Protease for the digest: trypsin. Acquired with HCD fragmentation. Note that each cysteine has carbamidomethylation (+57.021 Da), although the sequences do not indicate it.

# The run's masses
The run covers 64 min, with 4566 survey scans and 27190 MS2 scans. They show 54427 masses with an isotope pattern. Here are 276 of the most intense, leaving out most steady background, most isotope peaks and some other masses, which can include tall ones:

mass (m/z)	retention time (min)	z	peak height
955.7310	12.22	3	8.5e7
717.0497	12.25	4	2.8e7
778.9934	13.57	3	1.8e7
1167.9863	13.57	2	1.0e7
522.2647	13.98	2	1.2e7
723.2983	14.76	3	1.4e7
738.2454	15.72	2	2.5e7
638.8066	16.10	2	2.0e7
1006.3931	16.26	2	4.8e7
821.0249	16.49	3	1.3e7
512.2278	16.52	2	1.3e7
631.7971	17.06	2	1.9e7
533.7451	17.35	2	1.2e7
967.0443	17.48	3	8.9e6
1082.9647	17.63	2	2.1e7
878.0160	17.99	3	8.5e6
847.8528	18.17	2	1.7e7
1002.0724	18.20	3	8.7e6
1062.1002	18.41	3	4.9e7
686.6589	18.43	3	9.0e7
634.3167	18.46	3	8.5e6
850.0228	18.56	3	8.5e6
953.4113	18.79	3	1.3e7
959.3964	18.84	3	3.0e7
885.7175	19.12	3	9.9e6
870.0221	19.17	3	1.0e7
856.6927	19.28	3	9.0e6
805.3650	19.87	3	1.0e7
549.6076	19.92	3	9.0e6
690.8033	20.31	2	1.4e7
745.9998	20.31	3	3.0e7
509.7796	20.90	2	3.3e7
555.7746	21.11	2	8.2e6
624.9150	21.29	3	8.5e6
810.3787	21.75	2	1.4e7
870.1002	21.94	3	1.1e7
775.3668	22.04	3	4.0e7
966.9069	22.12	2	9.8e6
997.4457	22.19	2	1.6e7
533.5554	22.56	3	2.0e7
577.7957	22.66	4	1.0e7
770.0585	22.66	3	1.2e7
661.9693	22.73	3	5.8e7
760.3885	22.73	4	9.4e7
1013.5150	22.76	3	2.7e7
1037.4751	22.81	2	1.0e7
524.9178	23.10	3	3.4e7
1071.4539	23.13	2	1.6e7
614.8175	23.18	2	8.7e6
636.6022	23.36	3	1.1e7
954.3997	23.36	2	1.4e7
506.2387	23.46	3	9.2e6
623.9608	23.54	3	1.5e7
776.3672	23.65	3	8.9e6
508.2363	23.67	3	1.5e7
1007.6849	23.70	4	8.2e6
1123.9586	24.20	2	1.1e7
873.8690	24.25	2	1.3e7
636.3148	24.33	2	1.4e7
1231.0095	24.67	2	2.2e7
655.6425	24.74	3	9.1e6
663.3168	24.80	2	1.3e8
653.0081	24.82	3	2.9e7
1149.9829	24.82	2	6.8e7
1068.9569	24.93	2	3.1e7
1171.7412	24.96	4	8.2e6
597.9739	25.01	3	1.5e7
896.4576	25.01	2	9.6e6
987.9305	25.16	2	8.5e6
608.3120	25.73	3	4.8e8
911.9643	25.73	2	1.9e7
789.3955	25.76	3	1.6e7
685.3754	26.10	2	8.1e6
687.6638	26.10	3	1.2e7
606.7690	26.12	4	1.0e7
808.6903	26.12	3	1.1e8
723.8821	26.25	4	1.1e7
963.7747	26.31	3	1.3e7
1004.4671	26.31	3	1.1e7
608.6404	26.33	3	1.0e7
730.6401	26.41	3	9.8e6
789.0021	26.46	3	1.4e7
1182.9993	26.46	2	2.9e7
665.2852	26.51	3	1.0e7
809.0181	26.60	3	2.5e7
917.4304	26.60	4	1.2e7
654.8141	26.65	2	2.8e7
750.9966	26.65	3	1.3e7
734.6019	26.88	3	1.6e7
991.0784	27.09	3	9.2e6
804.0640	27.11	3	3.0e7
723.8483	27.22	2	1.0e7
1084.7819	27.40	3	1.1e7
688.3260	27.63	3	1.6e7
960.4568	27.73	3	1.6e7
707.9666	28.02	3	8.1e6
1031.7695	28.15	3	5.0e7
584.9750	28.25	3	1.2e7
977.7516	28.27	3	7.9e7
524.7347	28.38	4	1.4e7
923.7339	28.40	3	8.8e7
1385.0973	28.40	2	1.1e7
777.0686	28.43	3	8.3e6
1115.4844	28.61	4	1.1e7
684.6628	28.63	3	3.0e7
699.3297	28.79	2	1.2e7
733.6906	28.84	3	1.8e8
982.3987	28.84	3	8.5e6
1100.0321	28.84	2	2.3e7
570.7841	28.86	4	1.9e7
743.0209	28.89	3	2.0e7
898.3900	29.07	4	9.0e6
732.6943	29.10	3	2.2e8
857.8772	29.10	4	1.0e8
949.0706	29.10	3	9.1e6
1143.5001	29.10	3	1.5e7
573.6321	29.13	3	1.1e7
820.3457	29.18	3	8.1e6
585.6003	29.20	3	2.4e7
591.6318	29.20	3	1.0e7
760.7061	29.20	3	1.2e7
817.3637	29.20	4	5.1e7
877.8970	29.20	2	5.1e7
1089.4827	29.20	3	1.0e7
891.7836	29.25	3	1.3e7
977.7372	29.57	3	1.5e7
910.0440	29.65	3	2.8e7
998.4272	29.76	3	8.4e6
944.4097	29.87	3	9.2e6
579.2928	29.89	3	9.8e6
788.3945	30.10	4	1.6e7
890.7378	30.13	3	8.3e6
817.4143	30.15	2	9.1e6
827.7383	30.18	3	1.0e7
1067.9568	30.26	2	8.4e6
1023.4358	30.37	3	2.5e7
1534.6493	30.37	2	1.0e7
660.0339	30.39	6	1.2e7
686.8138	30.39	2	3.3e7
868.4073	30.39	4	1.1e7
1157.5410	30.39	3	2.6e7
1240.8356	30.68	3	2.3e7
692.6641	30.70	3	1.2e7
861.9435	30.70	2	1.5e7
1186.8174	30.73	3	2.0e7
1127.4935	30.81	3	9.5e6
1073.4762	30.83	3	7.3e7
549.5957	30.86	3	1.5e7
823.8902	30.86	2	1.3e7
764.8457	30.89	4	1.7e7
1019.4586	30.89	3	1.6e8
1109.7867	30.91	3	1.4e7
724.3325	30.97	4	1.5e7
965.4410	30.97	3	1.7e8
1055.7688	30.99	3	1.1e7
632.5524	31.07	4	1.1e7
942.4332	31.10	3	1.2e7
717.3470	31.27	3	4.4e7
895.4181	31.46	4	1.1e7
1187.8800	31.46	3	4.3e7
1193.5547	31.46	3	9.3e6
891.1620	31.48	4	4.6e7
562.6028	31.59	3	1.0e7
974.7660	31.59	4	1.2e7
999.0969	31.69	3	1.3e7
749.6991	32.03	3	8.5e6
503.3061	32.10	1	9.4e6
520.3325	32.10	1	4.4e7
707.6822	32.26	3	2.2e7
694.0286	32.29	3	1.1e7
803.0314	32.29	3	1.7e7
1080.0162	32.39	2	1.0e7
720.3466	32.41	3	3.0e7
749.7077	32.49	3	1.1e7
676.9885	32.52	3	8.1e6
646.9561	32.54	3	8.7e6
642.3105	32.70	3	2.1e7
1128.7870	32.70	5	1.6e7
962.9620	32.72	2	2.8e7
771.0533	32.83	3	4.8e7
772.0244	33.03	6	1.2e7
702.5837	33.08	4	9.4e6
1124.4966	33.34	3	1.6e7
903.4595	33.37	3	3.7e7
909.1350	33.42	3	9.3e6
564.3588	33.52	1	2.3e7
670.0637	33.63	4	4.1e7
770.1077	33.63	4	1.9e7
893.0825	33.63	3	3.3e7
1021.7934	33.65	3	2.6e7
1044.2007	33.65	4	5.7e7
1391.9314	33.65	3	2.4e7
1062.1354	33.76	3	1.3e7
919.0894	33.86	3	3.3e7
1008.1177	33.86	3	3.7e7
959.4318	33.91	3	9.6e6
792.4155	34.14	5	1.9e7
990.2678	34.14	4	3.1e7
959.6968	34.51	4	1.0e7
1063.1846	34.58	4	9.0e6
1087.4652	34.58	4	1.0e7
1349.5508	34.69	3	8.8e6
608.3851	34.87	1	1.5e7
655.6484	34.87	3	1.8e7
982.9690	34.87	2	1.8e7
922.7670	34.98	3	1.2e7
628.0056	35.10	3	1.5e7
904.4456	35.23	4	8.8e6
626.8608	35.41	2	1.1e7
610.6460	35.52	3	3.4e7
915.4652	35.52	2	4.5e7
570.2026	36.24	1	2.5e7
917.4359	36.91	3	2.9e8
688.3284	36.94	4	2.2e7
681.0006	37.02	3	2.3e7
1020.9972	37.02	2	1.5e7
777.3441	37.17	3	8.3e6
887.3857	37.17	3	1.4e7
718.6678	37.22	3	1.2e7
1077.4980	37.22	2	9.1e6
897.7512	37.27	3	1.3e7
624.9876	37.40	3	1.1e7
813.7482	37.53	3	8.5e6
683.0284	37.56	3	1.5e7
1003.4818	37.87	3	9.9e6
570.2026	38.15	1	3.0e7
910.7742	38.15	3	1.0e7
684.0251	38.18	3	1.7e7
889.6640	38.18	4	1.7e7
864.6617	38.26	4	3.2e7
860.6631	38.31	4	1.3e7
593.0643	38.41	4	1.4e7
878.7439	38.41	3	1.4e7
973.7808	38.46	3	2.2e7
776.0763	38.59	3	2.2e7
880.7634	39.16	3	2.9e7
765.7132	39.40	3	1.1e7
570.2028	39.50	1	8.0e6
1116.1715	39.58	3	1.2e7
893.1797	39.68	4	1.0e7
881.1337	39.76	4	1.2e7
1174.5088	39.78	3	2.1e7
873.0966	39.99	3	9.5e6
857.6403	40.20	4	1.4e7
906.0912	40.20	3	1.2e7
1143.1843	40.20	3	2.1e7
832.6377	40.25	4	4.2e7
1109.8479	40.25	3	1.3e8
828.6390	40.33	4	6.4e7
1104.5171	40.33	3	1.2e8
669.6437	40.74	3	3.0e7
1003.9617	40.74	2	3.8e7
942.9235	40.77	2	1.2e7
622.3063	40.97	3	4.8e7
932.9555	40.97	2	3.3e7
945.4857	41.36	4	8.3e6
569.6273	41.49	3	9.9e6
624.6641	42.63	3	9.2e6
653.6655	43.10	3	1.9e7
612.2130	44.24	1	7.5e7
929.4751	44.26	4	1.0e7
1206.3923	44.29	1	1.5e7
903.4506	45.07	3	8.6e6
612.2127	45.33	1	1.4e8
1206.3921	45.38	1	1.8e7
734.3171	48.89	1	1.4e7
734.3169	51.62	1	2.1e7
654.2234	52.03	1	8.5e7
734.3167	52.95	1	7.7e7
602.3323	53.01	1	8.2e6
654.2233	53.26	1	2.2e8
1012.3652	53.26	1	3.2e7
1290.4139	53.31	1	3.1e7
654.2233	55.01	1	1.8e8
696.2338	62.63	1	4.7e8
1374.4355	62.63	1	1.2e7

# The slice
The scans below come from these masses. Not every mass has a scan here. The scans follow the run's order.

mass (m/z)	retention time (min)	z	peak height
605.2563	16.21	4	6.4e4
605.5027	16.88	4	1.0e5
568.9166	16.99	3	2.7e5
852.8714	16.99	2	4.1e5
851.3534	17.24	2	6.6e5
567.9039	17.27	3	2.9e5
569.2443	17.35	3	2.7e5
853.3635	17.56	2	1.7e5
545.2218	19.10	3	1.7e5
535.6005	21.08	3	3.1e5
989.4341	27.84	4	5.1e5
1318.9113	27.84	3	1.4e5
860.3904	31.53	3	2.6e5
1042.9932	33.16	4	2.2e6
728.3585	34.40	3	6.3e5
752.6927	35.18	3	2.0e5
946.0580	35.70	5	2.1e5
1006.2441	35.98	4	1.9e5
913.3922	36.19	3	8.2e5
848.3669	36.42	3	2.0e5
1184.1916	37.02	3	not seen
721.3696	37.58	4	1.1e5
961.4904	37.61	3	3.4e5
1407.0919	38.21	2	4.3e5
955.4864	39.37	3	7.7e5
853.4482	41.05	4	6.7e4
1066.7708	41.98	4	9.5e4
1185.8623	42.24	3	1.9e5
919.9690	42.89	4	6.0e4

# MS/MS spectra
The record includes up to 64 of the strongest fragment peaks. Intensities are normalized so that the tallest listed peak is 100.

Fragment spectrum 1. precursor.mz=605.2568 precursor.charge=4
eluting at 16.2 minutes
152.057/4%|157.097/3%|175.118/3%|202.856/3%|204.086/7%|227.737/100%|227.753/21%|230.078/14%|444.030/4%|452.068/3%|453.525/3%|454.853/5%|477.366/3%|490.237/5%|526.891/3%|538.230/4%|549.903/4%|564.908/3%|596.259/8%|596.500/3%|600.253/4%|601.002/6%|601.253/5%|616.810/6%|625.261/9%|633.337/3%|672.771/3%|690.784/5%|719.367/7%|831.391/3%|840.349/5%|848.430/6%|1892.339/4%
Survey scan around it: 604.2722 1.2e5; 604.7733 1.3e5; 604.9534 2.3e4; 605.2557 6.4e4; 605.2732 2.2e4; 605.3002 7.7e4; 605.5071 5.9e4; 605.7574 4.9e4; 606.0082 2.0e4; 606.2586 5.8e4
Interpreted peaks: y5 = 538.230; y8 +SQS = 840.349; b6 = 625.261; b13^2+ = 690.784; b15^3+ +PT = 526.891; a2 = 157.097; prec-NH3^4+ = 601.002; prec-NH3^4+ M+1 = 601.253
Assignment: SPTSDHVNGHCTSPTSQSCSSGK (0.60)

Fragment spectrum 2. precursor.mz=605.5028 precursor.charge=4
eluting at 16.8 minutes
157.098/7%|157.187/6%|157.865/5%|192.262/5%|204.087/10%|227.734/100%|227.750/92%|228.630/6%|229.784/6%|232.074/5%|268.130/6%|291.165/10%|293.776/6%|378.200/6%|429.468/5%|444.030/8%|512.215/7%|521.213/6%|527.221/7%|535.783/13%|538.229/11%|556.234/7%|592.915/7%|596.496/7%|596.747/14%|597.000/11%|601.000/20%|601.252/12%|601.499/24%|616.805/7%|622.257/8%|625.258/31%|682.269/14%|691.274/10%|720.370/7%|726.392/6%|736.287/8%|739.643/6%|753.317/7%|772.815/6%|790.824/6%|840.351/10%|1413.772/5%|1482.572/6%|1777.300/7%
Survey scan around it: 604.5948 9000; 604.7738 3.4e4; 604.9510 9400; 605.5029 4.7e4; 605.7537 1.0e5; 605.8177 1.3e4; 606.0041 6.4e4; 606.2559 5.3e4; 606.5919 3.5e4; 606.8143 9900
Interpreted peaks: y3 +SGK = 291.165; y4 +S = 378.200; y5 +C = 538.229; y7 +QS = 753.317; y8 +S = 840.351; y15^2+ = 790.824; b6 = 625.258; b13^2+ = 691.274; b15^3+ +PT = 527.221; b16^3+ +S = 556.234; y7-NH3 = 736.287; b3-H2O = 268.130; b13-H2O^2+ = 682.269; a2 = 157.098; prec-H2O^4+ = 601.000; prec-NH3^4+ = 601.252; prec-NH3^4+ M+1 = 601.499
Assignment: SPTSDHVN[Deamidated]GHCTSPTSQSCSSGK (0.75)

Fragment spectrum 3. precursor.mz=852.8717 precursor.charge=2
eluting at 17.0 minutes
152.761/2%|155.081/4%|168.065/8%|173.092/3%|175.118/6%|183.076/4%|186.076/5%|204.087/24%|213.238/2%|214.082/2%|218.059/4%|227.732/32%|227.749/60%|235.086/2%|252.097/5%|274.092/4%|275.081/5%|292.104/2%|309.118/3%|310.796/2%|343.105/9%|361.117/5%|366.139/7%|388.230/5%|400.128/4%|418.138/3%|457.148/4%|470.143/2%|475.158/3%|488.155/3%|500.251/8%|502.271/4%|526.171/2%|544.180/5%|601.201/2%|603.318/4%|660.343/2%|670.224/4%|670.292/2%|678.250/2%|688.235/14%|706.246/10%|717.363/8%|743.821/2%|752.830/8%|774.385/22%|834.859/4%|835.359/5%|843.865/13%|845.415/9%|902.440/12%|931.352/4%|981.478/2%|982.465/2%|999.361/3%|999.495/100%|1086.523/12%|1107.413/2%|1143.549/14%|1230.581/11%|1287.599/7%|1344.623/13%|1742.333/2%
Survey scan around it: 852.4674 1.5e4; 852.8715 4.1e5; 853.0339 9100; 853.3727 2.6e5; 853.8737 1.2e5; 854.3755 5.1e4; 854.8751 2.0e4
Interpreted peaks: y1 +R = 175.118; y4 +GGV = 388.230; y5 +N = 502.271; y6 +T = 603.318; y7 +G = 660.343; y8 +G = 717.363; y9 +G = 774.385; y10 +A = 845.415; y11 +G = 902.440; y12 +P = 999.495; y12^2+ = 500.251; y13 +S = 1086.523; y14 +G = 1143.549; y15 +S = 1230.581; y16 +G = 1287.599; y17 +G = 1344.623; y18^2+ +C = 752.830; b3 +EAC = 361.117; b4 +G = 418.138; b5 +G = 475.158; b8 +SGS = 706.246; b11 +PGA = 931.352; y12-H2O = 981.478; y12-NH3 = 982.465; y18-H2O^2+ = 743.821; b2-H2O = 183.076; b3-H2O = 343.105; b4-H2O = 400.128; b5-H2O = 457.148; b6-H2O = 544.180; b7-H2O = 601.201; b8-H2O = 688.235; a2 = 173.092; a8 = 678.250; prec-H2O^2+ = 843.865; int. PG = 155.081; int. CG = 218.059; int. CGG = 275.081
Assignment: EACGGSGSPGAGGGTNGGVR (0.99)

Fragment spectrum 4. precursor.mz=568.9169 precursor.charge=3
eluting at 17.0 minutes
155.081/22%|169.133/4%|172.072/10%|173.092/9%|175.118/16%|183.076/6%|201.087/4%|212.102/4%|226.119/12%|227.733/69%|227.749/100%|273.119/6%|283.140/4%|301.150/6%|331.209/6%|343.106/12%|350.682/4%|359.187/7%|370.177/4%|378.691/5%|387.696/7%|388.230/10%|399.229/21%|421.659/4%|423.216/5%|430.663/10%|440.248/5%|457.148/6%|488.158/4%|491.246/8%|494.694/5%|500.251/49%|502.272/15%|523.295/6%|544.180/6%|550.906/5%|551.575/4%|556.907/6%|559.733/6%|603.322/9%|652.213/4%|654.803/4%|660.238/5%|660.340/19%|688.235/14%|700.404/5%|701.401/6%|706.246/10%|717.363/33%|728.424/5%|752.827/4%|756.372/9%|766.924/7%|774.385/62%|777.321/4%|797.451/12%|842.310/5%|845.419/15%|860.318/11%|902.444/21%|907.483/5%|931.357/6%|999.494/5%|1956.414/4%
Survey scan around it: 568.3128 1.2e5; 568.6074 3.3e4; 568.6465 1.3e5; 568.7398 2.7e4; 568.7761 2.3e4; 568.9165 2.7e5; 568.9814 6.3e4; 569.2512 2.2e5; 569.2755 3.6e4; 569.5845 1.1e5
Same neutral mass as scan 3, at another charge and at about the same time. Shared peaks include that scan's y7, y8, y9, y10, y11, y12, y12^2+ and y18^2+.
Interpreted peaks: y1 +R = 175.118; y3 +GV = 331.209; y4 +G = 388.230; y5 +N = 502.272; y6 +T = 603.322; y7 +G = 660.340; y8 +G = 717.363; y8^2+ = 359.187; y9 +G = 774.385; y9^2+ = 387.696; y10 +A = 845.419; y10^2+ = 423.216; y11 +G = 902.444; y12 +P = 999.494; y12^2+ = 500.251; y18^2+ = 752.827; b2 +EA = 201.087; b8 = 706.246; b10 +PG = 860.318; b11 +A = 931.357; y9-H2O = 756.372; y9-H2O^2+ = 378.691; y12-H2O^2+ = 491.246; b2-H2O = 183.076; b3-H2O = 343.106; b5-H2O = 457.148; b6-H2O = 544.180; b8-H2O = 688.235; b10-H2O = 842.310; a2 = 173.092; int. PG = 155.081; int. NG = 172.072; int. PGA = 226.119; int. GTN = 273.119; int. PGAG = 283.140
Assignment: EACGGSGSPGAGGGTNGGVR (0.99)

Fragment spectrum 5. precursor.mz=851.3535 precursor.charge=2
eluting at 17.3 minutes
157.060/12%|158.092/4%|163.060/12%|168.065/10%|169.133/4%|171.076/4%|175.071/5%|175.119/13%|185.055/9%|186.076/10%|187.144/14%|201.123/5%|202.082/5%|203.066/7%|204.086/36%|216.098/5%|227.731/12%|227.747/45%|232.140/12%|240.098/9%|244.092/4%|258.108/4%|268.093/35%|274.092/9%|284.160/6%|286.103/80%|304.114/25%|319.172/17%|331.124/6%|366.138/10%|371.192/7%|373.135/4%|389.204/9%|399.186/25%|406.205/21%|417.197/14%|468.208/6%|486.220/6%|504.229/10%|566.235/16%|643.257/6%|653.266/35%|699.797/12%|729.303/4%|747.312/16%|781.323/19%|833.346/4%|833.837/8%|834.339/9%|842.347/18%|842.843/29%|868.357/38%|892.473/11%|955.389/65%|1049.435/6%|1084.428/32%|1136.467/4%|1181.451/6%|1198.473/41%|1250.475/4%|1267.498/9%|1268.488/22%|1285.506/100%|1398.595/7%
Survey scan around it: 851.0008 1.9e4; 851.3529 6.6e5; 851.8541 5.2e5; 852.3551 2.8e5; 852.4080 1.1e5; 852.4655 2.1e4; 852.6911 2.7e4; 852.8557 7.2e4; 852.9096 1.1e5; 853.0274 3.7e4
Interpreted peaks: y1 +R = 175.119; y2 +G = 232.140; y3 +S = 319.172; y4 +S = 406.205; y5 +C = 566.235; y6 +S = 653.266; y7 +Q = 781.323; y8 +S = 868.357; y9 +S = 955.389; y10 +E = 1084.428; y11 +N = 1198.473; y12 +S = 1285.506; y12^2+ = 643.257; y13 +I = 1398.595; y13^2+ = 699.797; b2 +DS = 203.066; b3 +T = 304.114; b4 +I = 417.197; b5 +S = 504.229; b7 +NE = 747.312; b8 +S = 834.339; b10 +SQ = 1049.435; b11 +S = 1136.467; y1-NH3 = 158.092; y11-NH3 = 1181.451; y12-H2O = 1267.498; y12-NH3 = 1268.488; b2-H2O = 185.055; b3-H2O = 286.103; b4-H2O = 399.186; b5-H2O = 486.220; b7-H2O = 729.303; a2 = 175.071; a4 = 389.204; prec-H2O^2+ = 842.347; prec-NH3^2+ = 842.843; int. IS = 201.123; int. SN = 202.082; int. SQ = 216.098; int. NE = 244.092; int. SNE = 331.124
Assignment: DSTISNESSQSCSSGR (0.99)

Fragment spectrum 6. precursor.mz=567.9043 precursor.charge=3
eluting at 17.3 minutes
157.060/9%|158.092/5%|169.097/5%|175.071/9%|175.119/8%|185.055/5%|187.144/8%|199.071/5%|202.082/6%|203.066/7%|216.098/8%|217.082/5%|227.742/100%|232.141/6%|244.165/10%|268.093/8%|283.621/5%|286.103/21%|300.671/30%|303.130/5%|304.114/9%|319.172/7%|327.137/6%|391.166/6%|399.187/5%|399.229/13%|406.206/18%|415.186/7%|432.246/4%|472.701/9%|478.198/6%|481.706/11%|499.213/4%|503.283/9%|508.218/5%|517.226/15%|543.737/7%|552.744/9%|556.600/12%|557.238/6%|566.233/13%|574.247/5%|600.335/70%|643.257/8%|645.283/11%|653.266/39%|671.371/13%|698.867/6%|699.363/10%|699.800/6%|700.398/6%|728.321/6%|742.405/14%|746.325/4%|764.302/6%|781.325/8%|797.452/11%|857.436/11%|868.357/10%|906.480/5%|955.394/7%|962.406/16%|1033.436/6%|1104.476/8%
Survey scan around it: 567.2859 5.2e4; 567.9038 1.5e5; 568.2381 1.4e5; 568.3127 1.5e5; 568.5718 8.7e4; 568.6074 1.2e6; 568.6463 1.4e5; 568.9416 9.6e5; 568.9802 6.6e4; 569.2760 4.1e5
Same neutral mass as scan 5, at another charge and at about the same time. Shared peaks include scan 5's y4, y5, y6, y7, y8, y9, y12^2+ and y13^2+.
Interpreted peaks: y1 +R = 175.119; y2 +G = 232.141; y3 +S = 319.172; y4 +S = 406.206; y5 +C = 566.233; y5^2+ = 283.621; y6 +S = 653.266; y6^2+ = 327.137; y7 +Q = 781.325; y7^2+ = 391.166; y8 +S = 868.357; y9 +S = 955.394; y9^2+ = 478.198; y12^2+ +SNE = 643.257; y13^2+ +I = 699.800; b2 +DS = 203.066; b3 +T = 304.114; y1-NH3 = 158.092; y7-NH3 = 764.302; b2-H2O = 185.055; b3-H2O = 286.103; b4-H2O = 399.187; a2 = 175.071; int. SSQ = 303.130
Assignment: DSTISNESSQSCSSGR (0.99)
Likely also present: KEGDGSATTDAAPATSPK/3 at m/z 568.61, with y2 = 244.165; y4 = 432.246; y5 = 503.283; b6 = 574.247; y6 = 600.335; b7 = 645.283; y7 = 671.371; y8 = 742.405; y9 = 857.436; b10 = 962.406; b11 = 1033.436; b12 = 1104.476

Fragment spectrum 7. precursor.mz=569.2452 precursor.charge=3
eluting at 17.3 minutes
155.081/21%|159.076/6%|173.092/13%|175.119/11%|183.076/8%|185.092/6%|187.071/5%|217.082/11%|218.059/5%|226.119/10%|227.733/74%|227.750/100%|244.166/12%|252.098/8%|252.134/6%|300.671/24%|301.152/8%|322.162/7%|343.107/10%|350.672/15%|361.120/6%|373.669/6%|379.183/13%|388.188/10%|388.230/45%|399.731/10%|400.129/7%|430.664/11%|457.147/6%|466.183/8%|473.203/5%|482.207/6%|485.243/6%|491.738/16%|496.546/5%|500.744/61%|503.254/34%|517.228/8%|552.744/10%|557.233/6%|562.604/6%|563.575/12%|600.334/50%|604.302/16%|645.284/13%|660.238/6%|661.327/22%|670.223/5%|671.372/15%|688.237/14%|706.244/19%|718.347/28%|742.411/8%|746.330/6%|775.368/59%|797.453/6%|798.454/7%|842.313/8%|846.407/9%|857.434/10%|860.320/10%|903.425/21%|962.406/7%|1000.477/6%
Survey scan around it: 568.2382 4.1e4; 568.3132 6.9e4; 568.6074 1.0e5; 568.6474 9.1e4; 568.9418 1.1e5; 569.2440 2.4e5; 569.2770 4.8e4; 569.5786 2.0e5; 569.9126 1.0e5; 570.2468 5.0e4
Against scan 4, the neutral mass is about 0.98 Da heavier. Shared peaks include scan 4's b8, b10, y1 and y4. Moved by the same mass: that scan's y5 to 503.254, y6 to 604.302, y7 to 661.327, y8 to 718.347, y9 to 775.368.
Interpreted peaks: y1 +R = 175.119; y4 +GGV = 388.230; y5 +N[Deamidated] = 503.254; y5^2+ = 252.134; y6 +T = 604.302; y7 +G = 661.327; y8 +G = 718.347; y9 +G = 775.368; y9^2+ = 388.188; y10 +A = 846.407; y11 +G = 903.425; y12 +P = 1000.477; y12^2+ = 500.744; b3 +EAC = 361.120; b8 = 706.244; b10 +PG = 860.320; y7-H2O^2+ = 322.162; y8-H2O^2+ = 350.672; y9-H2O^2+ = 379.183; y12-H2O^2+ = 491.738; b2-H2O = 183.076; b3-H2O = 343.107; b4-H2O = 400.129; b5-H2O = 457.147; b8-H2O = 688.237; b10-H2O = 842.313; a2 = 173.092; prec-NH3^3+ = 563.575; int. PG = 155.081; int. GT = 159.076; int. SP = 185.092; int. TN[Deamidated] = 217.082; int. CG = 218.059; int. PGA = 226.119
Assignment: EACGGSGSPGAGGGTN[Deamidated]GGVR (0.99)

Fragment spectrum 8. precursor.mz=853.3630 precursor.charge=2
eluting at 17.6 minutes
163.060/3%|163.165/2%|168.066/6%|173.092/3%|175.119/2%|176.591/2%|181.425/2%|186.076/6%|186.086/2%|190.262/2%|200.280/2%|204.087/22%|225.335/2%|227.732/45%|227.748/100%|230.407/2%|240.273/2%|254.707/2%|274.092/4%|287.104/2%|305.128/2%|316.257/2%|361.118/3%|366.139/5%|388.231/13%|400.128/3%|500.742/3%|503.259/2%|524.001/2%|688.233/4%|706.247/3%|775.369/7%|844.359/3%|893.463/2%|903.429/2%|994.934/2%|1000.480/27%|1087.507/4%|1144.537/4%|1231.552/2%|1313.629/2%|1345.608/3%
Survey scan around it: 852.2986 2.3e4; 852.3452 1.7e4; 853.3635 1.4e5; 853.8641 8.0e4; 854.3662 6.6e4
Same neutral mass as scan 7, at another charge and at about the same time. The peaks in common include scan 7's b8, y1, y4, y5, y9, y11, y12 and y12^2+.
Interpreted peaks: y1 +R = 175.119; y4 +GGV = 388.231; y5 +N[Deamidated] = 503.259; y9 = 775.369; y11 +GA = 903.429; y12 +P = 1000.480; y12^2+ = 500.742; y13 +S = 1087.507; y14 +G = 1144.537; y17 +GGS = 1345.608; b3 +EAC = 361.118; b8 = 706.247; b4-H2O = 400.128; b8-H2O = 688.233; a2 = 173.092; prec-H2O^2+ = 844.359; int. GAG = 186.086
Assignment: EACGGSGSPGAGGGTN[Deamidated]GGVR (0.99)

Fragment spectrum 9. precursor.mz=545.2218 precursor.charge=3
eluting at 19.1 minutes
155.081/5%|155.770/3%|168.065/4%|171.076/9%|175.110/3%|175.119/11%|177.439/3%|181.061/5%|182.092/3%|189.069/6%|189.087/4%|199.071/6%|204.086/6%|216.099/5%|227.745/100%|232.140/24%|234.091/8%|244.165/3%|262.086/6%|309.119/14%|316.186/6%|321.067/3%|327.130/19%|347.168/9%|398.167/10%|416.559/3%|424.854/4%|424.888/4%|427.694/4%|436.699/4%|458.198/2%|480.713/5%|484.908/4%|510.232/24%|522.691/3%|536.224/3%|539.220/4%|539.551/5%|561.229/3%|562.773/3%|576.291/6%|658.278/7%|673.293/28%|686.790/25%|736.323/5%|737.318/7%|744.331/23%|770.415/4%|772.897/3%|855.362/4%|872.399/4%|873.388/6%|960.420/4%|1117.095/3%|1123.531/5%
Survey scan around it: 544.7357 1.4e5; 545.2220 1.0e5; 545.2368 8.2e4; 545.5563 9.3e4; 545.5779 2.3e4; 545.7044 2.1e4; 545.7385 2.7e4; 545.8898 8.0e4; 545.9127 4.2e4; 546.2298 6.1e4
Interpreted peaks: y1 +R = 175.119; y4 +LQC = 576.291; y5 +C = 736.323; y6 +H = 873.388; y7 +S = 960.420; y7^2+ = 480.713; y10^2+ +PEE = 658.278; y11^2+ +G = 686.790; y11^3+ = 458.198; y12^2+ +T = 737.318; b2 +CT = 262.086; y8-H2O^2+ = 536.224; a2 = 234.091; prec-H2O^3+ = 539.220; prec-NH3^3+ = 539.551
Assignment: CTGPEESHCLQCR (0.99)
Likely also present: ESQAYYDGR/2 at m/z 544.74, with y2 = 232.140; y3 = 347.168; y4 = 510.232; y5 = 673.293; y6 = 744.331

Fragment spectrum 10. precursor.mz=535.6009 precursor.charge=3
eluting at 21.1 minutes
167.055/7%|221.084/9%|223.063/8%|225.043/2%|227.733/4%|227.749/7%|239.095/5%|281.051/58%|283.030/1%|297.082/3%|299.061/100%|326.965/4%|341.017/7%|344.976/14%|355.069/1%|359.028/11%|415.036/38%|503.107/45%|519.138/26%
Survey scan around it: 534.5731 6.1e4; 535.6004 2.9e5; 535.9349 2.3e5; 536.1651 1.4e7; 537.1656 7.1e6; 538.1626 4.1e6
Interpreted peaks: -
Assignment: IGDVVGSSGANQQTSGK (0.60)

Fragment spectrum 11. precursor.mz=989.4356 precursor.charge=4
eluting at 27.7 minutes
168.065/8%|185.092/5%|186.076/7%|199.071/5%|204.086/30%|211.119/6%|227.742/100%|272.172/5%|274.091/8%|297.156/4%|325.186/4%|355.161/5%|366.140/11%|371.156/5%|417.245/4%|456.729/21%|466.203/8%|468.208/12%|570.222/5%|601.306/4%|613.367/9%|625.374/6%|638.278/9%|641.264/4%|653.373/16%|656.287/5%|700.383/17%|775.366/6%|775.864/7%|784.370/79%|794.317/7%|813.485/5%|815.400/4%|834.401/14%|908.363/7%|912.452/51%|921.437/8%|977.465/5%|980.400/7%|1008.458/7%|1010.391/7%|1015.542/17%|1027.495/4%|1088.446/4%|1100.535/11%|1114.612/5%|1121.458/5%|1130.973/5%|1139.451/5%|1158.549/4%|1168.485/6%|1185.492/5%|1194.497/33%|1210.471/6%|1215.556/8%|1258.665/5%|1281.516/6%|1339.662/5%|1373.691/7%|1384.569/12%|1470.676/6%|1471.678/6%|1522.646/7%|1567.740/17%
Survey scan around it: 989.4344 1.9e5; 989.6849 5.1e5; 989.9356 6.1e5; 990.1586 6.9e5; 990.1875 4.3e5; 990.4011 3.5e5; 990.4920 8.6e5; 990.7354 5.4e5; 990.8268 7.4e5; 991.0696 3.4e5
Interpreted peaks: y2 +PR = 272.172; y5 +NQS = 601.306; y6 +V = 700.383; y7 +D = 815.400; y8 +P = 912.452; y8^2+ = 456.729; y10 +ST = 1100.535; y11 +D = 1215.556; y14 +PSA = 1470.676; y15 +P = 1567.740; y15^2+ = 784.370; y20^2+ = 1027.495; b5 = 466.203; b8 +PCA = 794.317; b10 +SE = 1010.391; b11 +E = 1139.451; b11^2+ = 570.222; b12 +A = 1210.471; b13 +A = 1281.516; b13^2+ = 641.264; b24^2+ = 1194.497; y15-H2O^2+ = 775.366; y15-NH3^2+ = 775.864; b23-H2O^2+ = 1121.458; b24-H2O^2+ = 1185.492; int. PS = 185.092; int. PSAD = 371.156; int. PPSAD = 468.208; y14 M+1 = 1471.678
Assignment: EGAHAPCASEEAATESSESGSTLQPPSADSTPDVNQSPR (0.90)
Likely also present: ARPSQLPEQSSSAQQNGSVSDISPVQAAK/3 at m/z 989.83, with y4 = 417.245; y6 = 613.367; b6 = 653.373; y8 = 813.485; y10 = 1015.542; y11 = 1114.612; y13 = 1258.665; b13 = 1339.662

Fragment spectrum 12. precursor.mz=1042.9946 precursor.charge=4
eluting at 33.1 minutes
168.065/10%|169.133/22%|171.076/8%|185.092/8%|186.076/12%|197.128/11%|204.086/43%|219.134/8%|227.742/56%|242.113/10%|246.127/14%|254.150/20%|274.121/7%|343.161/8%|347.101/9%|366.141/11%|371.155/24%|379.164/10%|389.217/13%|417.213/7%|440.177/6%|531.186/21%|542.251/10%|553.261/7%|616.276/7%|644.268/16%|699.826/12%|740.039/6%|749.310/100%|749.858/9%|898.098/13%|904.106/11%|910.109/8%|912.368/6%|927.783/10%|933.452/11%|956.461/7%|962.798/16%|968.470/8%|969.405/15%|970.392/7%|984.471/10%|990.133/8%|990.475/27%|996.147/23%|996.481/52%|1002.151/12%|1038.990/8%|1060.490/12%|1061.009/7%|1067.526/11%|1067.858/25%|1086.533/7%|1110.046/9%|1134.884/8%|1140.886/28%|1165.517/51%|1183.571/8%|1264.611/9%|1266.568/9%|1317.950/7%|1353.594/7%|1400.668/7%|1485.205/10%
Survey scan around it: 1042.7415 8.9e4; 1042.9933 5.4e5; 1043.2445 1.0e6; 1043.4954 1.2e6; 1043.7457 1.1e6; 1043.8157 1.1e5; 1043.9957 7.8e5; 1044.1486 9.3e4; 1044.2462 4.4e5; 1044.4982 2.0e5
Interpreted peaks: y2 +IS = 219.134; y3 +C = 379.164; y7 = 749.310; y8 +Y = 912.368; y9 +G = 969.405; y11 +PV = 1165.517; y12 +T = 1266.568; y13 +S = 1353.594; y29^2+ = 1485.205; b28^3+ = 968.470; b29^3+ +T = 1002.151; b31^3+ +PV = 1067.526; b32^3+ +G = 1086.533; b33^3+ +Y = 1140.886; b10-H2O^2+ = 542.251; b13-NH3^2+ = 699.826; b21-NH3^2+ = 1110.046; int. PSG = 242.113; int. PVG = 254.150; int. GEC = 347.101; int. PSGE = 371.155; int. PVGY = 417.213; int. PSGEC = 531.186; int. PSGECI = 644.268; b31^3+ M+1 = 1067.858
Assignment: QPSIASQHHDVTNVSTPTHVVFSSSTASTPVGYPSGECIS (0.60)

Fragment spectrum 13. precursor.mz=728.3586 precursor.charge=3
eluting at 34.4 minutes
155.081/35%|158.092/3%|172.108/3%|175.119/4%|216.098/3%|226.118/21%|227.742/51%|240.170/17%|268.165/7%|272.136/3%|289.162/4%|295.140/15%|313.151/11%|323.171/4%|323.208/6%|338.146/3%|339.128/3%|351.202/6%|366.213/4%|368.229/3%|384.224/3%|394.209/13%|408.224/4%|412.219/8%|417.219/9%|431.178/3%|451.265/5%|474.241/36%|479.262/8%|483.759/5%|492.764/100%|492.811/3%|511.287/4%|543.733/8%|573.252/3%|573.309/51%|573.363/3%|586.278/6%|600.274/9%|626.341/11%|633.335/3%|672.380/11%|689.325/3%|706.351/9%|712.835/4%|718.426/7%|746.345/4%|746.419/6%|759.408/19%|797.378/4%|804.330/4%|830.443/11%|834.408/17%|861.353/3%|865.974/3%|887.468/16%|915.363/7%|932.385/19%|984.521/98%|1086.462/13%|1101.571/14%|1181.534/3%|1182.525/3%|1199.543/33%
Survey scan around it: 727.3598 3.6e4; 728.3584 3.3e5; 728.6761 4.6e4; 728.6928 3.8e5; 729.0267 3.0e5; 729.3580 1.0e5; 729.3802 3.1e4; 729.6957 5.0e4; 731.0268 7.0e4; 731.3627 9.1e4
Interpreted peaks: y1 +R = 175.119; y3 +GG = 289.162; y5 +GA = 417.219; y6 +G = 474.241; y7 +V = 573.309; y8 +V = 672.380; y9 +S = 759.408; y10 +A = 830.443; y11 +G = 887.468; y12 +P = 984.521; y12^2+ = 492.764; y15^2+ +PGI = 626.341; b2 +QS = 216.098; b8 = 804.330; b9 +G = 861.353; b10 +A = 932.385; b12 +PG = 1086.462; b13 +I = 1199.543; y1-NH3 = 158.092; y3-NH3 = 272.136; y12-H2O^2+ = 483.759; b8-H3PO4 = 706.351; b10-H3PO4 = 834.408; b10-NH3 = 915.363; b13-H3PO4 = 1101.571; b13-H2O = 1181.534; b13-NH3 = 1182.525; int. PG = 155.081; int. GAP = 226.118; int. PGI = 268.165; int. PGAS = 313.151; int. PPGV = 351.202; int. PPGVG = 408.224; int. PGASV = 412.219; int. PPGVGA = 479.262; int. PGASVV = 511.287
Assignment: QSGT[Phospho]PPGVGAPGIPGASVVGGAGGR (0.90)

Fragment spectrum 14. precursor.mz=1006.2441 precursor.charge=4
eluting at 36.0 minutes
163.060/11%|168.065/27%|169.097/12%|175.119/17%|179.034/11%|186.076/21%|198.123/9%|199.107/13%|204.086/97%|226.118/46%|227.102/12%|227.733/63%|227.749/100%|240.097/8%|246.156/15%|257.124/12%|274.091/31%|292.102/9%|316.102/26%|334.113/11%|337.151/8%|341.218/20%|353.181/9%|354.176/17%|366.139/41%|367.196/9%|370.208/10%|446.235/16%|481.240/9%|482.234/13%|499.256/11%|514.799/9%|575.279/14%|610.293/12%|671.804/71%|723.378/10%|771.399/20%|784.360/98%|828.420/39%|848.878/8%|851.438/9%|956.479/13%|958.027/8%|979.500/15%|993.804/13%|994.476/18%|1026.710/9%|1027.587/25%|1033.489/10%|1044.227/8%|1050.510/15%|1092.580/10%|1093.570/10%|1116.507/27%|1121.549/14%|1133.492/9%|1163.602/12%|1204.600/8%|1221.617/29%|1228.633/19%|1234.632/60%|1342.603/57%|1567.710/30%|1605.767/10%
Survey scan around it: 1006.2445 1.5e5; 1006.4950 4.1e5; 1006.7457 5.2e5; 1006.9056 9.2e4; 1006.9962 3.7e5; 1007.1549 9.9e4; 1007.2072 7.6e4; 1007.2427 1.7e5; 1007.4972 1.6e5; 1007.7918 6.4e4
Interpreted peaks: y1 +R = 175.119; y2 +A = 246.156; y4 +AE = 446.235; y5 +E = 575.279; y7 +PV = 771.399; y8 +G = 828.420; y9 +Q = 956.479; y10 +C = 1116.507; y12 +PE = 1342.603; y12^2+ = 671.804; y14 +PQ = 1567.710; y14^2+ = 784.360; y15^2+ +E = 848.878; y18^2+ +QQL = 1033.489; b12 = 1121.549; b13 +L = 1234.632; int. PQQ = 354.176; int. PAPT = 367.196; int. QQL = 370.208; int. PQQQ = 482.234; int. PQQQQ = 610.293; int. PQQQQL = 723.378
Assignment: IAPAPTPTDAEGLPQQQQLQQLEPQPECQGPVEAEAR (0.90)

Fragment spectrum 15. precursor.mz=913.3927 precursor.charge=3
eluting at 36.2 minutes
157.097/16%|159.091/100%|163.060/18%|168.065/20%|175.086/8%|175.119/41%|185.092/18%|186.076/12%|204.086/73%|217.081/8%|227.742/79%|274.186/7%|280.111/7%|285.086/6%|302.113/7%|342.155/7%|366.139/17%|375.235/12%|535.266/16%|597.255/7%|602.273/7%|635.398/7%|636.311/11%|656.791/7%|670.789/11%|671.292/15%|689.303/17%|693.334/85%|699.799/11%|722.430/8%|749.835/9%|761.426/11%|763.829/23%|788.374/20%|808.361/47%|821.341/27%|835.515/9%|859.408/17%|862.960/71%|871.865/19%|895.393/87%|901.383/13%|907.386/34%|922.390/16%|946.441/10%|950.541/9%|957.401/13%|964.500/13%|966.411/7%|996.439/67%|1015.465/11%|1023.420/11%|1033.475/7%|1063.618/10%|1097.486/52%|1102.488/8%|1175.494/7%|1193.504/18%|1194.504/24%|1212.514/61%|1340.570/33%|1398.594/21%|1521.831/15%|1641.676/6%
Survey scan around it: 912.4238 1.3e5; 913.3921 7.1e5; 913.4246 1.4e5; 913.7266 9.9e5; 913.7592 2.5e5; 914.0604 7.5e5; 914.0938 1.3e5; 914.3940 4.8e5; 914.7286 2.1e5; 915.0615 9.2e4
Interpreted peaks: y1 +R = 175.119; y2 +V = 274.186; y3 +T = 375.235; y4 +C = 535.266; y5 +T = 636.311; y6 +G = 693.334; y7 +D = 808.361; y8 +S = 895.393; y9 +T = 996.439; y10 +T = 1097.486; y11 +D = 1212.514; y12 +W = 1398.594; y12^2+ = 699.799; b2 +SP = 185.092; b6 = 689.303; b7 +V = 788.374; b8 +A = 859.408; b9 +S = 946.441; b10 +S = 1033.475; b11 +C = 1193.504; b11^2+ = 597.255; b12 +F = 1340.570; b12^2+ = 670.789; b13^2+ +W = 763.829; b14 +D = 1641.676; b14^2+ = 821.341; b15^2+ +T = 871.865; b16^2+ +T = 922.390; b18^2+ +SD = 1023.420; y11-H2O = 1194.504; b6-H2O = 671.292; b10-H2O = 1015.465; b11-H2O = 1175.494; a2 = 157.097; prec-H2O^3+ = 907.386; int. DT = 217.081; int. WD = 302.113; int. GFH = 342.155; int. PYGFH = 602.273; W immonium = 159.091
Assignment: SPYGFHVASSCFWDTTSDGTCTVR (0.99)

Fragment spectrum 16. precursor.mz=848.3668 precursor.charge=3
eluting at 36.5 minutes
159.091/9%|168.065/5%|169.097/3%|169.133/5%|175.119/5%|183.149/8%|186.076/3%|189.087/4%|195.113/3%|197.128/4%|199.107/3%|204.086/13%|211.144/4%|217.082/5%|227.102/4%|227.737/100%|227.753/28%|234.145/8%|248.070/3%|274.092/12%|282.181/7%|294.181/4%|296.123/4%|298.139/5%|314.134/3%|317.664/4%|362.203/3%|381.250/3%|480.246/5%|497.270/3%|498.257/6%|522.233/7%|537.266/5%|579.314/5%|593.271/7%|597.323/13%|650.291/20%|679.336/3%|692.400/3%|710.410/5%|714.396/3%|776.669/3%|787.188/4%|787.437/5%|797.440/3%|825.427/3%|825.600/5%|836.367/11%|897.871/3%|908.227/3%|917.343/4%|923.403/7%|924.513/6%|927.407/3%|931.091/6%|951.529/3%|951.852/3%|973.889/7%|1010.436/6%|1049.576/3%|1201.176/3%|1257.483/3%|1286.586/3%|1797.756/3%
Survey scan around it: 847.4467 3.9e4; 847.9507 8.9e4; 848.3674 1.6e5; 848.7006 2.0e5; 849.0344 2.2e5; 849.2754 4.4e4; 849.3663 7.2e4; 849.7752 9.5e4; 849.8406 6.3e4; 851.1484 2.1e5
Interpreted peaks: y2 +SK = 234.145; y4 +GA = 362.203; y5 +C = 522.233; y6 +A = 593.271; y7 +G = 650.291; y8 +W = 836.367; y9 +S = 923.403; y10 +S = 1010.436; y17^2+ = 917.343; y18^2+ +L = 973.889; b2 +SE = 217.082; b3 +P = 314.134; b5 +LA = 498.257; b6 +V = 597.323; b7 +L = 710.410; b8 +S = 797.440; b12 = 1286.586; b3-H2O = 296.123; b5-H2O = 480.246; b6-H2O = 579.314; b7-H2O = 692.400; a2 = 189.087; int. PLA = 282.181; int. PLAV = 381.250; W immonium = 159.091
Assignment: SEPLAVLSCEEASCSSWGACGASK (0.99)

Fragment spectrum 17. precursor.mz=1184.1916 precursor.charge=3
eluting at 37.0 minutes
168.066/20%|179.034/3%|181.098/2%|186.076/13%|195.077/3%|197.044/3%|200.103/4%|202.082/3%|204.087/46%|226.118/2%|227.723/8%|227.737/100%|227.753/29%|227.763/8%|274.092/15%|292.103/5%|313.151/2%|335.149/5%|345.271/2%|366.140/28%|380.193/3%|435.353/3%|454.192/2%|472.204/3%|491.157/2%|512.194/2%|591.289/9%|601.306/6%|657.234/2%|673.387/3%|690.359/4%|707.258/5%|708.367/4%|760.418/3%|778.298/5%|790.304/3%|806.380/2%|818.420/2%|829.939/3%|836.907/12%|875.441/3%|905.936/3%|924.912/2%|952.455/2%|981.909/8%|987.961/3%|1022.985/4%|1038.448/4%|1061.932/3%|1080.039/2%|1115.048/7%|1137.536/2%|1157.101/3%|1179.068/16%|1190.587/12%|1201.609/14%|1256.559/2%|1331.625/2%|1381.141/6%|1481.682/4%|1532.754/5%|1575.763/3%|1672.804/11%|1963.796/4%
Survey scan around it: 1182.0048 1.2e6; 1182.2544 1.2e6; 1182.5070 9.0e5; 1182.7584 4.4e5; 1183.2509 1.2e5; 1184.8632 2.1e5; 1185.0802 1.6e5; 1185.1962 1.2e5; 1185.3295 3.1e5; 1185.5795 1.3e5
Interpreted peaks: y2 +CR = 335.149; y5 +PCD = 707.258; y6 +A = 778.298; y17^2+ = 981.909; y18^2+ +I = 1038.448; y24^2+ = 1381.141; b2 +NS = 202.082; b4 +EC = 491.157; b7 +VAE = 790.304
Assignment: NSECVAEPIQAYIIPSGDAHQSEYIAPCDCR (0.90)

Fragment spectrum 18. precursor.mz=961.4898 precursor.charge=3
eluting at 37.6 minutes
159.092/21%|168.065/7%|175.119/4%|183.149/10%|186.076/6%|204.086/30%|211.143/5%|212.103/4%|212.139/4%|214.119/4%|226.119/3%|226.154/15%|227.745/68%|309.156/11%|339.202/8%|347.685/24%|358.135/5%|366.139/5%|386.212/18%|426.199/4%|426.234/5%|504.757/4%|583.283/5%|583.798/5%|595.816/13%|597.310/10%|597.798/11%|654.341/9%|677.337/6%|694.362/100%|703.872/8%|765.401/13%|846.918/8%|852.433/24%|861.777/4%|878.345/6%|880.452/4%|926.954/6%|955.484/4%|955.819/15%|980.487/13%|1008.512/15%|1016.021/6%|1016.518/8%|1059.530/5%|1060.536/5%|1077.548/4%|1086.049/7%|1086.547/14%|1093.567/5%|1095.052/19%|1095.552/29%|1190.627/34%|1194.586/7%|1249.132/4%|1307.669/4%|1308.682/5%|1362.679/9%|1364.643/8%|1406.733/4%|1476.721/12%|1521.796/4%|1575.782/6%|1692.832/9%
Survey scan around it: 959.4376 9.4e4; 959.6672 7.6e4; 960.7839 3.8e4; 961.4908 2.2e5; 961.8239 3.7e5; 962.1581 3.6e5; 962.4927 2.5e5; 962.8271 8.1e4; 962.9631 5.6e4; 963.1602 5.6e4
Interpreted peaks: y1 +R = 175.119; y3 +PN = 386.212; y5 +PN = 597.310; y6 +P = 694.362; y6^2+ = 347.685; y7 +A = 765.401; y8 +S = 852.433; y9 +Q = 980.487; y10 +L = 1093.567; y11 +P = 1190.627; y11^2+ = 595.816; y13 +GD = 1362.679; y14 +N = 1476.721; y15 +V = 1575.782; b4 = 358.135; b6 +PK = 583.283; b9 +PTV = 880.452; b10 +Q = 1008.512; b10^2+ = 504.757; b11 +W = 1194.586; b11^2+ = 597.798; b12 +L = 1307.669; b12^2+ = 654.341; b13 +V = 1406.733; b13^2+ = 703.872; b16 +NGD = 1692.832; b16^2+ = 846.918; b19^2+ +PLQ = 1016.021; b20^2+ +S = 1059.530; b21^2+ +A = 1095.052; b24^2+ +PPN = 1249.132; y6-NH3 = 677.337; b21-H2O^2+ = 1086.049; b21-NH3^2+ = 1086.547; prec-H2O^3+ = 955.484; prec-NH3^3+ = 955.819; int. PL-CO = 183.149; int. PL = 211.143; int. NP = 212.103; int. VN = 214.119; int. PK = 226.154; int. PPN = 309.156; int. PLQ = 339.202; int. PTVQ = 426.234; W immonium = 159.092; b19^2+ M+1 = 1016.518; b21^2+ M+1 = 1095.552; b12 M+1 = 1308.682
Assignment: AN[Deamidated]GNPKPTVQWLVNGDPLQSAPPNPNR (0.85); alternatively ANGN[Deamidated]PKPTVQWLVNGDPLQSAPPNPNR (0.10)
The peaks do not settle the modification site.

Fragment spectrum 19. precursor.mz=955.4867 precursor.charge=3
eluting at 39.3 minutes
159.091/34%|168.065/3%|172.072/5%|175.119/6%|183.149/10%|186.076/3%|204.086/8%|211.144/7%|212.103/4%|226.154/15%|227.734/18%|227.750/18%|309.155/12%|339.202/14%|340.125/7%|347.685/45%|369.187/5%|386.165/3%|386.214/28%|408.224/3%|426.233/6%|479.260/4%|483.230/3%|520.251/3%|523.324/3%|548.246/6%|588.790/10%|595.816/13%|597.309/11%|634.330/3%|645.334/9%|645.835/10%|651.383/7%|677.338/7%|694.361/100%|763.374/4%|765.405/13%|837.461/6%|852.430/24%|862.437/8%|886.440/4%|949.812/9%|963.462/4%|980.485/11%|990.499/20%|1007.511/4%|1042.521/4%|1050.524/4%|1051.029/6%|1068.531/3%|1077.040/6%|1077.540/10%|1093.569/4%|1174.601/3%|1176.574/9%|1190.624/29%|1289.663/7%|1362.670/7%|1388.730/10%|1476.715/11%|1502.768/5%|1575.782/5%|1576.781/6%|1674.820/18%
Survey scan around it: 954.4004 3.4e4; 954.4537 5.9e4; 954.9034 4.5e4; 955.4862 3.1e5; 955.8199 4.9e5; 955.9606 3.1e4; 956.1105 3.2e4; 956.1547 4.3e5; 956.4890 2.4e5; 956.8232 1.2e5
Interpreted peaks: y1 +R = 175.119; y3 +PN = 386.214; y5 +PN = 597.309; y6 +P = 694.361; y6^2+ = 347.685; y7 +A = 765.405; y8 +S = 852.430; y9 +Q = 980.485; y10 +L = 1093.569; y11 +P = 1190.624; y11^2+ = 595.816; y13 +GD = 1362.670; y14 +N = 1476.715; y15 +V = 1575.782; b4 = 340.125; b8 = 763.374; b9 +V = 862.437; b10 +Q = 990.499; b11 +W = 1176.574; b11^2+ = 588.790; b12 +L = 1289.663; b12^2+ = 645.334; b13 +V = 1388.730; b14 +N = 1502.768; b16 +GD = 1674.820; b17^2+ +P = 886.440; b20^2+ +LQS = 1050.524; y3-NH3 = 369.187; y4-NH3 = 483.230; y6-NH3 = 677.338; y9-NH3 = 963.462; b6-NH3 = 548.246; b21-H2O^2+ = 1077.040; b21-NH3^2+ = 1077.540; prec-NH3^3+ = 949.812; int. GN = 172.072; int. PL-CO = 183.149; int. PL = 211.144; int. NP = 212.103; int. PK = 226.154; int. PPN = 309.155; int. PLQ = 339.202; int. VNGD = 386.165; int. PTVQ = 426.233; int. PPNPN = 520.251; int. PKPTV = 523.324; int. PKPTVQ = 651.383; W immonium = 159.091; b12^2+ M+1 = 645.835; b20^2+ M+1 = 1051.029; y15 M+1 = 1576.781
Assignment: AN[Ammonia-loss]GNPKPTVQWLVNGDPLQSAPPNPNR (0.35); alternatively ANGN[Ammonia-loss]PKPTVQWLVNGDPLQSAPPNPNR (0.35)
The peaks do not settle the modification site.

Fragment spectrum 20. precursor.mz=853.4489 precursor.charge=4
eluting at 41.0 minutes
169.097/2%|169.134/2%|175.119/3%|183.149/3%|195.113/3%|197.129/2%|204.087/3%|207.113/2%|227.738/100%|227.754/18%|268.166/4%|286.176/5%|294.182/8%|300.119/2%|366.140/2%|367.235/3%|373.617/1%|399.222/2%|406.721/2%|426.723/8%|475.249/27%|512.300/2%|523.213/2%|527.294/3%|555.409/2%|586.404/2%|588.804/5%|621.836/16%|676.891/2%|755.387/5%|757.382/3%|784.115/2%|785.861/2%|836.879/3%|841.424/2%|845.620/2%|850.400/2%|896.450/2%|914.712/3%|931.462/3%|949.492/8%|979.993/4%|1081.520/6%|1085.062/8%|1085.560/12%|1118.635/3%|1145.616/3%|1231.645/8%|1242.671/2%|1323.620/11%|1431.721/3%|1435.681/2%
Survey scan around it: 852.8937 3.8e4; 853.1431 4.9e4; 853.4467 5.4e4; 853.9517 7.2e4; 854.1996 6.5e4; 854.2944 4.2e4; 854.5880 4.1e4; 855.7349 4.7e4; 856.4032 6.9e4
Interpreted peaks: y1 +R = 175.119; y5 = 527.294; y7 +PM = 755.387; y8^2+ +P = 426.723; y9 +P = 949.492; y9^2+ = 475.249; y11 +PV = 1145.616; y12 +P = 1242.671; y12^2+ = 621.836; b4 = 399.222; b18^2+ = 979.993; b20^2+ +PL = 1085.062; b23^2+ +PPV = 1231.645; y4-NH3^2+ = 207.113; a2 = 183.149; int. PPV = 294.182; b20^2+ M+1 = 1085.560
Assignment: LPSTEPPPQGRPEFWAPAPLPPVPPPMPPGTR (0.90)

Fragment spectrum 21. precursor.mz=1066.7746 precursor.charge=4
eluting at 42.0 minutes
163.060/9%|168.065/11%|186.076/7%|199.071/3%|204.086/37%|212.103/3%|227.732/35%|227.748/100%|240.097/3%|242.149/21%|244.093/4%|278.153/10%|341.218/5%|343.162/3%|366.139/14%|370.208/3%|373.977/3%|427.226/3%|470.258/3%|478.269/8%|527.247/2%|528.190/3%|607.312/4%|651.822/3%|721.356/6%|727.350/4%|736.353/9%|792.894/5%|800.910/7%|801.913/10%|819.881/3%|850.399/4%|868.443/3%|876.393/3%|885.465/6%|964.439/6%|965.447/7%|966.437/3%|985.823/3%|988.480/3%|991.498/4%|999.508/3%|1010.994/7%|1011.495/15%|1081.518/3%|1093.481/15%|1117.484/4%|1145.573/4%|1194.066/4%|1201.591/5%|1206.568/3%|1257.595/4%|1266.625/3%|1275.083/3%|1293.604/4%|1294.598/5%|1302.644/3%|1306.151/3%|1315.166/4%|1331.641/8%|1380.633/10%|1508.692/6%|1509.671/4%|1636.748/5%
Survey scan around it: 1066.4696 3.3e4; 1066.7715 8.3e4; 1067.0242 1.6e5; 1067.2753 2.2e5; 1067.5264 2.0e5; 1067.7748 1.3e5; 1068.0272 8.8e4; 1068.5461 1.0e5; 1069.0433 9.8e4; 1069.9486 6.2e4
Interpreted peaks: y2 +MK = 278.153; y4 +SI = 478.269; y5 +E = 607.312; y6 +N = 721.356; y7 +E = 850.399; y8 +N = 964.439; y9 +E = 1093.481; y10 +L = 1206.568; y11 +S = 1293.604; y12 +S = 1380.633; y13 +Q = 1508.692; y14 +Q = 1636.748; y23^2+ = 1331.641; b2 +LQ = 242.149; b3 +V = 341.218; b4 +E = 470.258; b8 = 885.465; b9 +N = 999.508; b8-NH3 = 868.443; int. VEN = 343.162; int. IQQ = 370.208; int. NAQL = 427.226; y8 M+1 = 965.447; y11 M+1 = 1294.598
Assignment: LQVENSTLNSQSTSLMNQNAQLLIQQSSLENENESIMK (0.90)

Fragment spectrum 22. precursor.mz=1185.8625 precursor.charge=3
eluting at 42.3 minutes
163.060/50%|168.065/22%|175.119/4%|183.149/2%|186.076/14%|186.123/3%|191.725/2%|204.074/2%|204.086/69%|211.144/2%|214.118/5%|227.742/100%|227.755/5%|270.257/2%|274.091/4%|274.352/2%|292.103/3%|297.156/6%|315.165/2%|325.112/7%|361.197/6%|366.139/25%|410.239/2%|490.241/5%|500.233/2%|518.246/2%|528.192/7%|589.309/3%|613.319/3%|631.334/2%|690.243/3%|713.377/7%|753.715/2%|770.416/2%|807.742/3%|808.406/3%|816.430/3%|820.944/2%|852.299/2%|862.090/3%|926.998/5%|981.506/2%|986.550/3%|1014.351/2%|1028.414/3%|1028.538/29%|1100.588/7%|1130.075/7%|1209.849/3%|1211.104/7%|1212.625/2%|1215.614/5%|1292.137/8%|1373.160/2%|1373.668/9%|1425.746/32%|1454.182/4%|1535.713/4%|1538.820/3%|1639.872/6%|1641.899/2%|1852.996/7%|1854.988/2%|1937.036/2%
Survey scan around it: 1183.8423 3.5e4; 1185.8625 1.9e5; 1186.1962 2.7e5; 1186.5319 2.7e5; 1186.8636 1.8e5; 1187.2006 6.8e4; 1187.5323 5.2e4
Interpreted peaks: y1 +R = 175.119; y2 +W = 361.197; y3 +E = 490.241; y4 +V = 589.309; y6 +NL = 816.430; y8 +GL = 986.550; y9 +N = 1100.588; y10 +D = 1215.614; y12 +PI = 1425.746; y12^2+ = 713.377; y13 +L = 1538.820; y14 +T = 1639.872; b2 +NV = 214.118; b3 +T = 315.165; b3-H2O = 297.156; b4-H2O = 410.239; a2 = 186.123; oxonium HexNAc-2H2O = 168.065; oxonium HexNAc-H2O = 186.076; oxonium HexNAc = 204.086; oxonium HexHexNAc = 366.139; oxonium Hex2HexNAc = 528.192; Y2^3+ = 753.715; Y3^3+ = 807.742; Y0^2+ = 926.998; Y1^2+ = 1028.538; Y2^2+ = 1130.075; Y3^2+ = 1211.104; Y4^2+ = 1292.137; Y5^2+ = 1373.160; Y0 = 1852.996; int. LP-CO = 183.149; int. LP = 211.144
Assignment: NVTLPIDNGLNLVEWR, glycosylated (about 1703 Da of glycan, composition uncertain) (0.90)

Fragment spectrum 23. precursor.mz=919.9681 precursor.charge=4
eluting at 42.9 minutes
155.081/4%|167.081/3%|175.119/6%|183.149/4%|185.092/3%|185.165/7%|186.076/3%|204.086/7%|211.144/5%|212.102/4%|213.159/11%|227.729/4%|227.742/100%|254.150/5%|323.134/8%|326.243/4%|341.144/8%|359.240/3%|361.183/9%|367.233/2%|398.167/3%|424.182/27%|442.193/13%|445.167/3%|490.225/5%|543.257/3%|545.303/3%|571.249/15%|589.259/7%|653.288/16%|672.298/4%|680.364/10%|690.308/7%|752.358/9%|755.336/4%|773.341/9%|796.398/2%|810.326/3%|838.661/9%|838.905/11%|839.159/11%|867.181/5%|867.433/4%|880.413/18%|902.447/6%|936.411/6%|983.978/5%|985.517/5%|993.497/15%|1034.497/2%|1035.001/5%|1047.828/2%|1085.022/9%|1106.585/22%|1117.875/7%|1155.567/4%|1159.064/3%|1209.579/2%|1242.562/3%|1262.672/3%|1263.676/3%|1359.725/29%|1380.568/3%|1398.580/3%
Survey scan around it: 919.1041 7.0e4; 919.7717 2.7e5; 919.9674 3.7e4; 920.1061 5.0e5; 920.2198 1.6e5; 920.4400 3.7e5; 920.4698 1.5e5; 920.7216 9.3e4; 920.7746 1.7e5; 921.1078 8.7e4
Interpreted peaks: y1 +R = 175.119; y3 +AL = 359.240; y5 +AD = 545.303; y9 = 985.517; y15^2+ = 796.398; y30^3+ = 1047.828; y32^3+ +PL = 1117.875; y32^4+ = 838.661; y33^3+ +I = 1155.567; b2 +IV = 213.159; b3 +I = 326.243; a2 = 185.165; y32^4+ M+1 = 838.905; y32^4+ M+2 = 839.159
Assignment: IVIPLIEEASKPESSNYGASSSSTMIGFHVADALR (0.90)

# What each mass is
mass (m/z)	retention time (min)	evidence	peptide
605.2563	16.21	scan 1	SPTSDHVNGHCTSPTSQSCSSGK (uncertain)
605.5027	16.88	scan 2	SPTSDHVN[Deamidated]GHCTSPTSQSCSSGK (uncertain)
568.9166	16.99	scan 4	EACGGSGSPGAGGGTNGGVR
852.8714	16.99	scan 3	EACGGSGSPGAGGGTNGGVR
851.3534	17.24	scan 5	DSTISNESSQSCSSGR
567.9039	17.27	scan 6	DSTISNESSQSCSSGR
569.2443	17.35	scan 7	EACGGSGSPGAGGGTN[Deamidated]GGVR
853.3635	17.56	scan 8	EACGGSGSPGAGGGTN[Deamidated]GGVR
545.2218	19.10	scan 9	CTGPEESHCLQCR
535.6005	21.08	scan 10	IGDVVGSSGANQQTSGK (uncertain)
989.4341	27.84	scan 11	EGAHAPCASEEAATESSESGSTLQPPSADSTPDVNQSPR
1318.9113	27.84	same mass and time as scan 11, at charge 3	EGAHAPCASEEAATESSESGSTLQPPSADSTPDVNQSPR
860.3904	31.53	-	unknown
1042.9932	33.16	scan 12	QPSIASQHHDVTNVSTPTHVVFSSSTASTPVGYPSGECIS (uncertain)
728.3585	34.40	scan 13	QSGT[Phospho]PPGVGAPGIPGASVVGGAGGR
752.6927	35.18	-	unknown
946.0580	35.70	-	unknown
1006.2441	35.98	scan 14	IAPAPTPTDAEGLPQQQQLQQLEPQPECQGPVEAEAR
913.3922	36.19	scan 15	SPYGFHVASSCFWDTTSDGTCTVR
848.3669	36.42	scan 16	SEPLAVLSCEEASCSSWGACGASK
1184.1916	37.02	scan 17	NSECVAEPIQAYIIPSGDAHQSEYIAPCDCR
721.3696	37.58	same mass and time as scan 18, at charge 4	AN[Deamidated]GNPKPTVQWLVNGDPLQSAPPNPNR (site uncertain)
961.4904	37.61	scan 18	AN[Deamidated]GNPKPTVQWLVNGDPLQSAPPNPNR (site uncertain)
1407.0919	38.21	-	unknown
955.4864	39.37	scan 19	AN[Ammonia-loss]GNPKPTVQWLVNGDPLQSAPPNPNR (only a guess)
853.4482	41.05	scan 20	LPSTEPPPQGRPEFWAPAPLPPVPPPMPPGTR
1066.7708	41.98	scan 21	LQVENSTLNSQSTSLMNQNAQLLIQQSSLENENESIMK
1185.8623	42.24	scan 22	NVTLPIDNGLNLVEWR, glycosylated (about 1703 Da of glycan, composition uncertain)
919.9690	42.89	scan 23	IVIPLIEEASKPESSNYGASSSSTMIGFHVADALR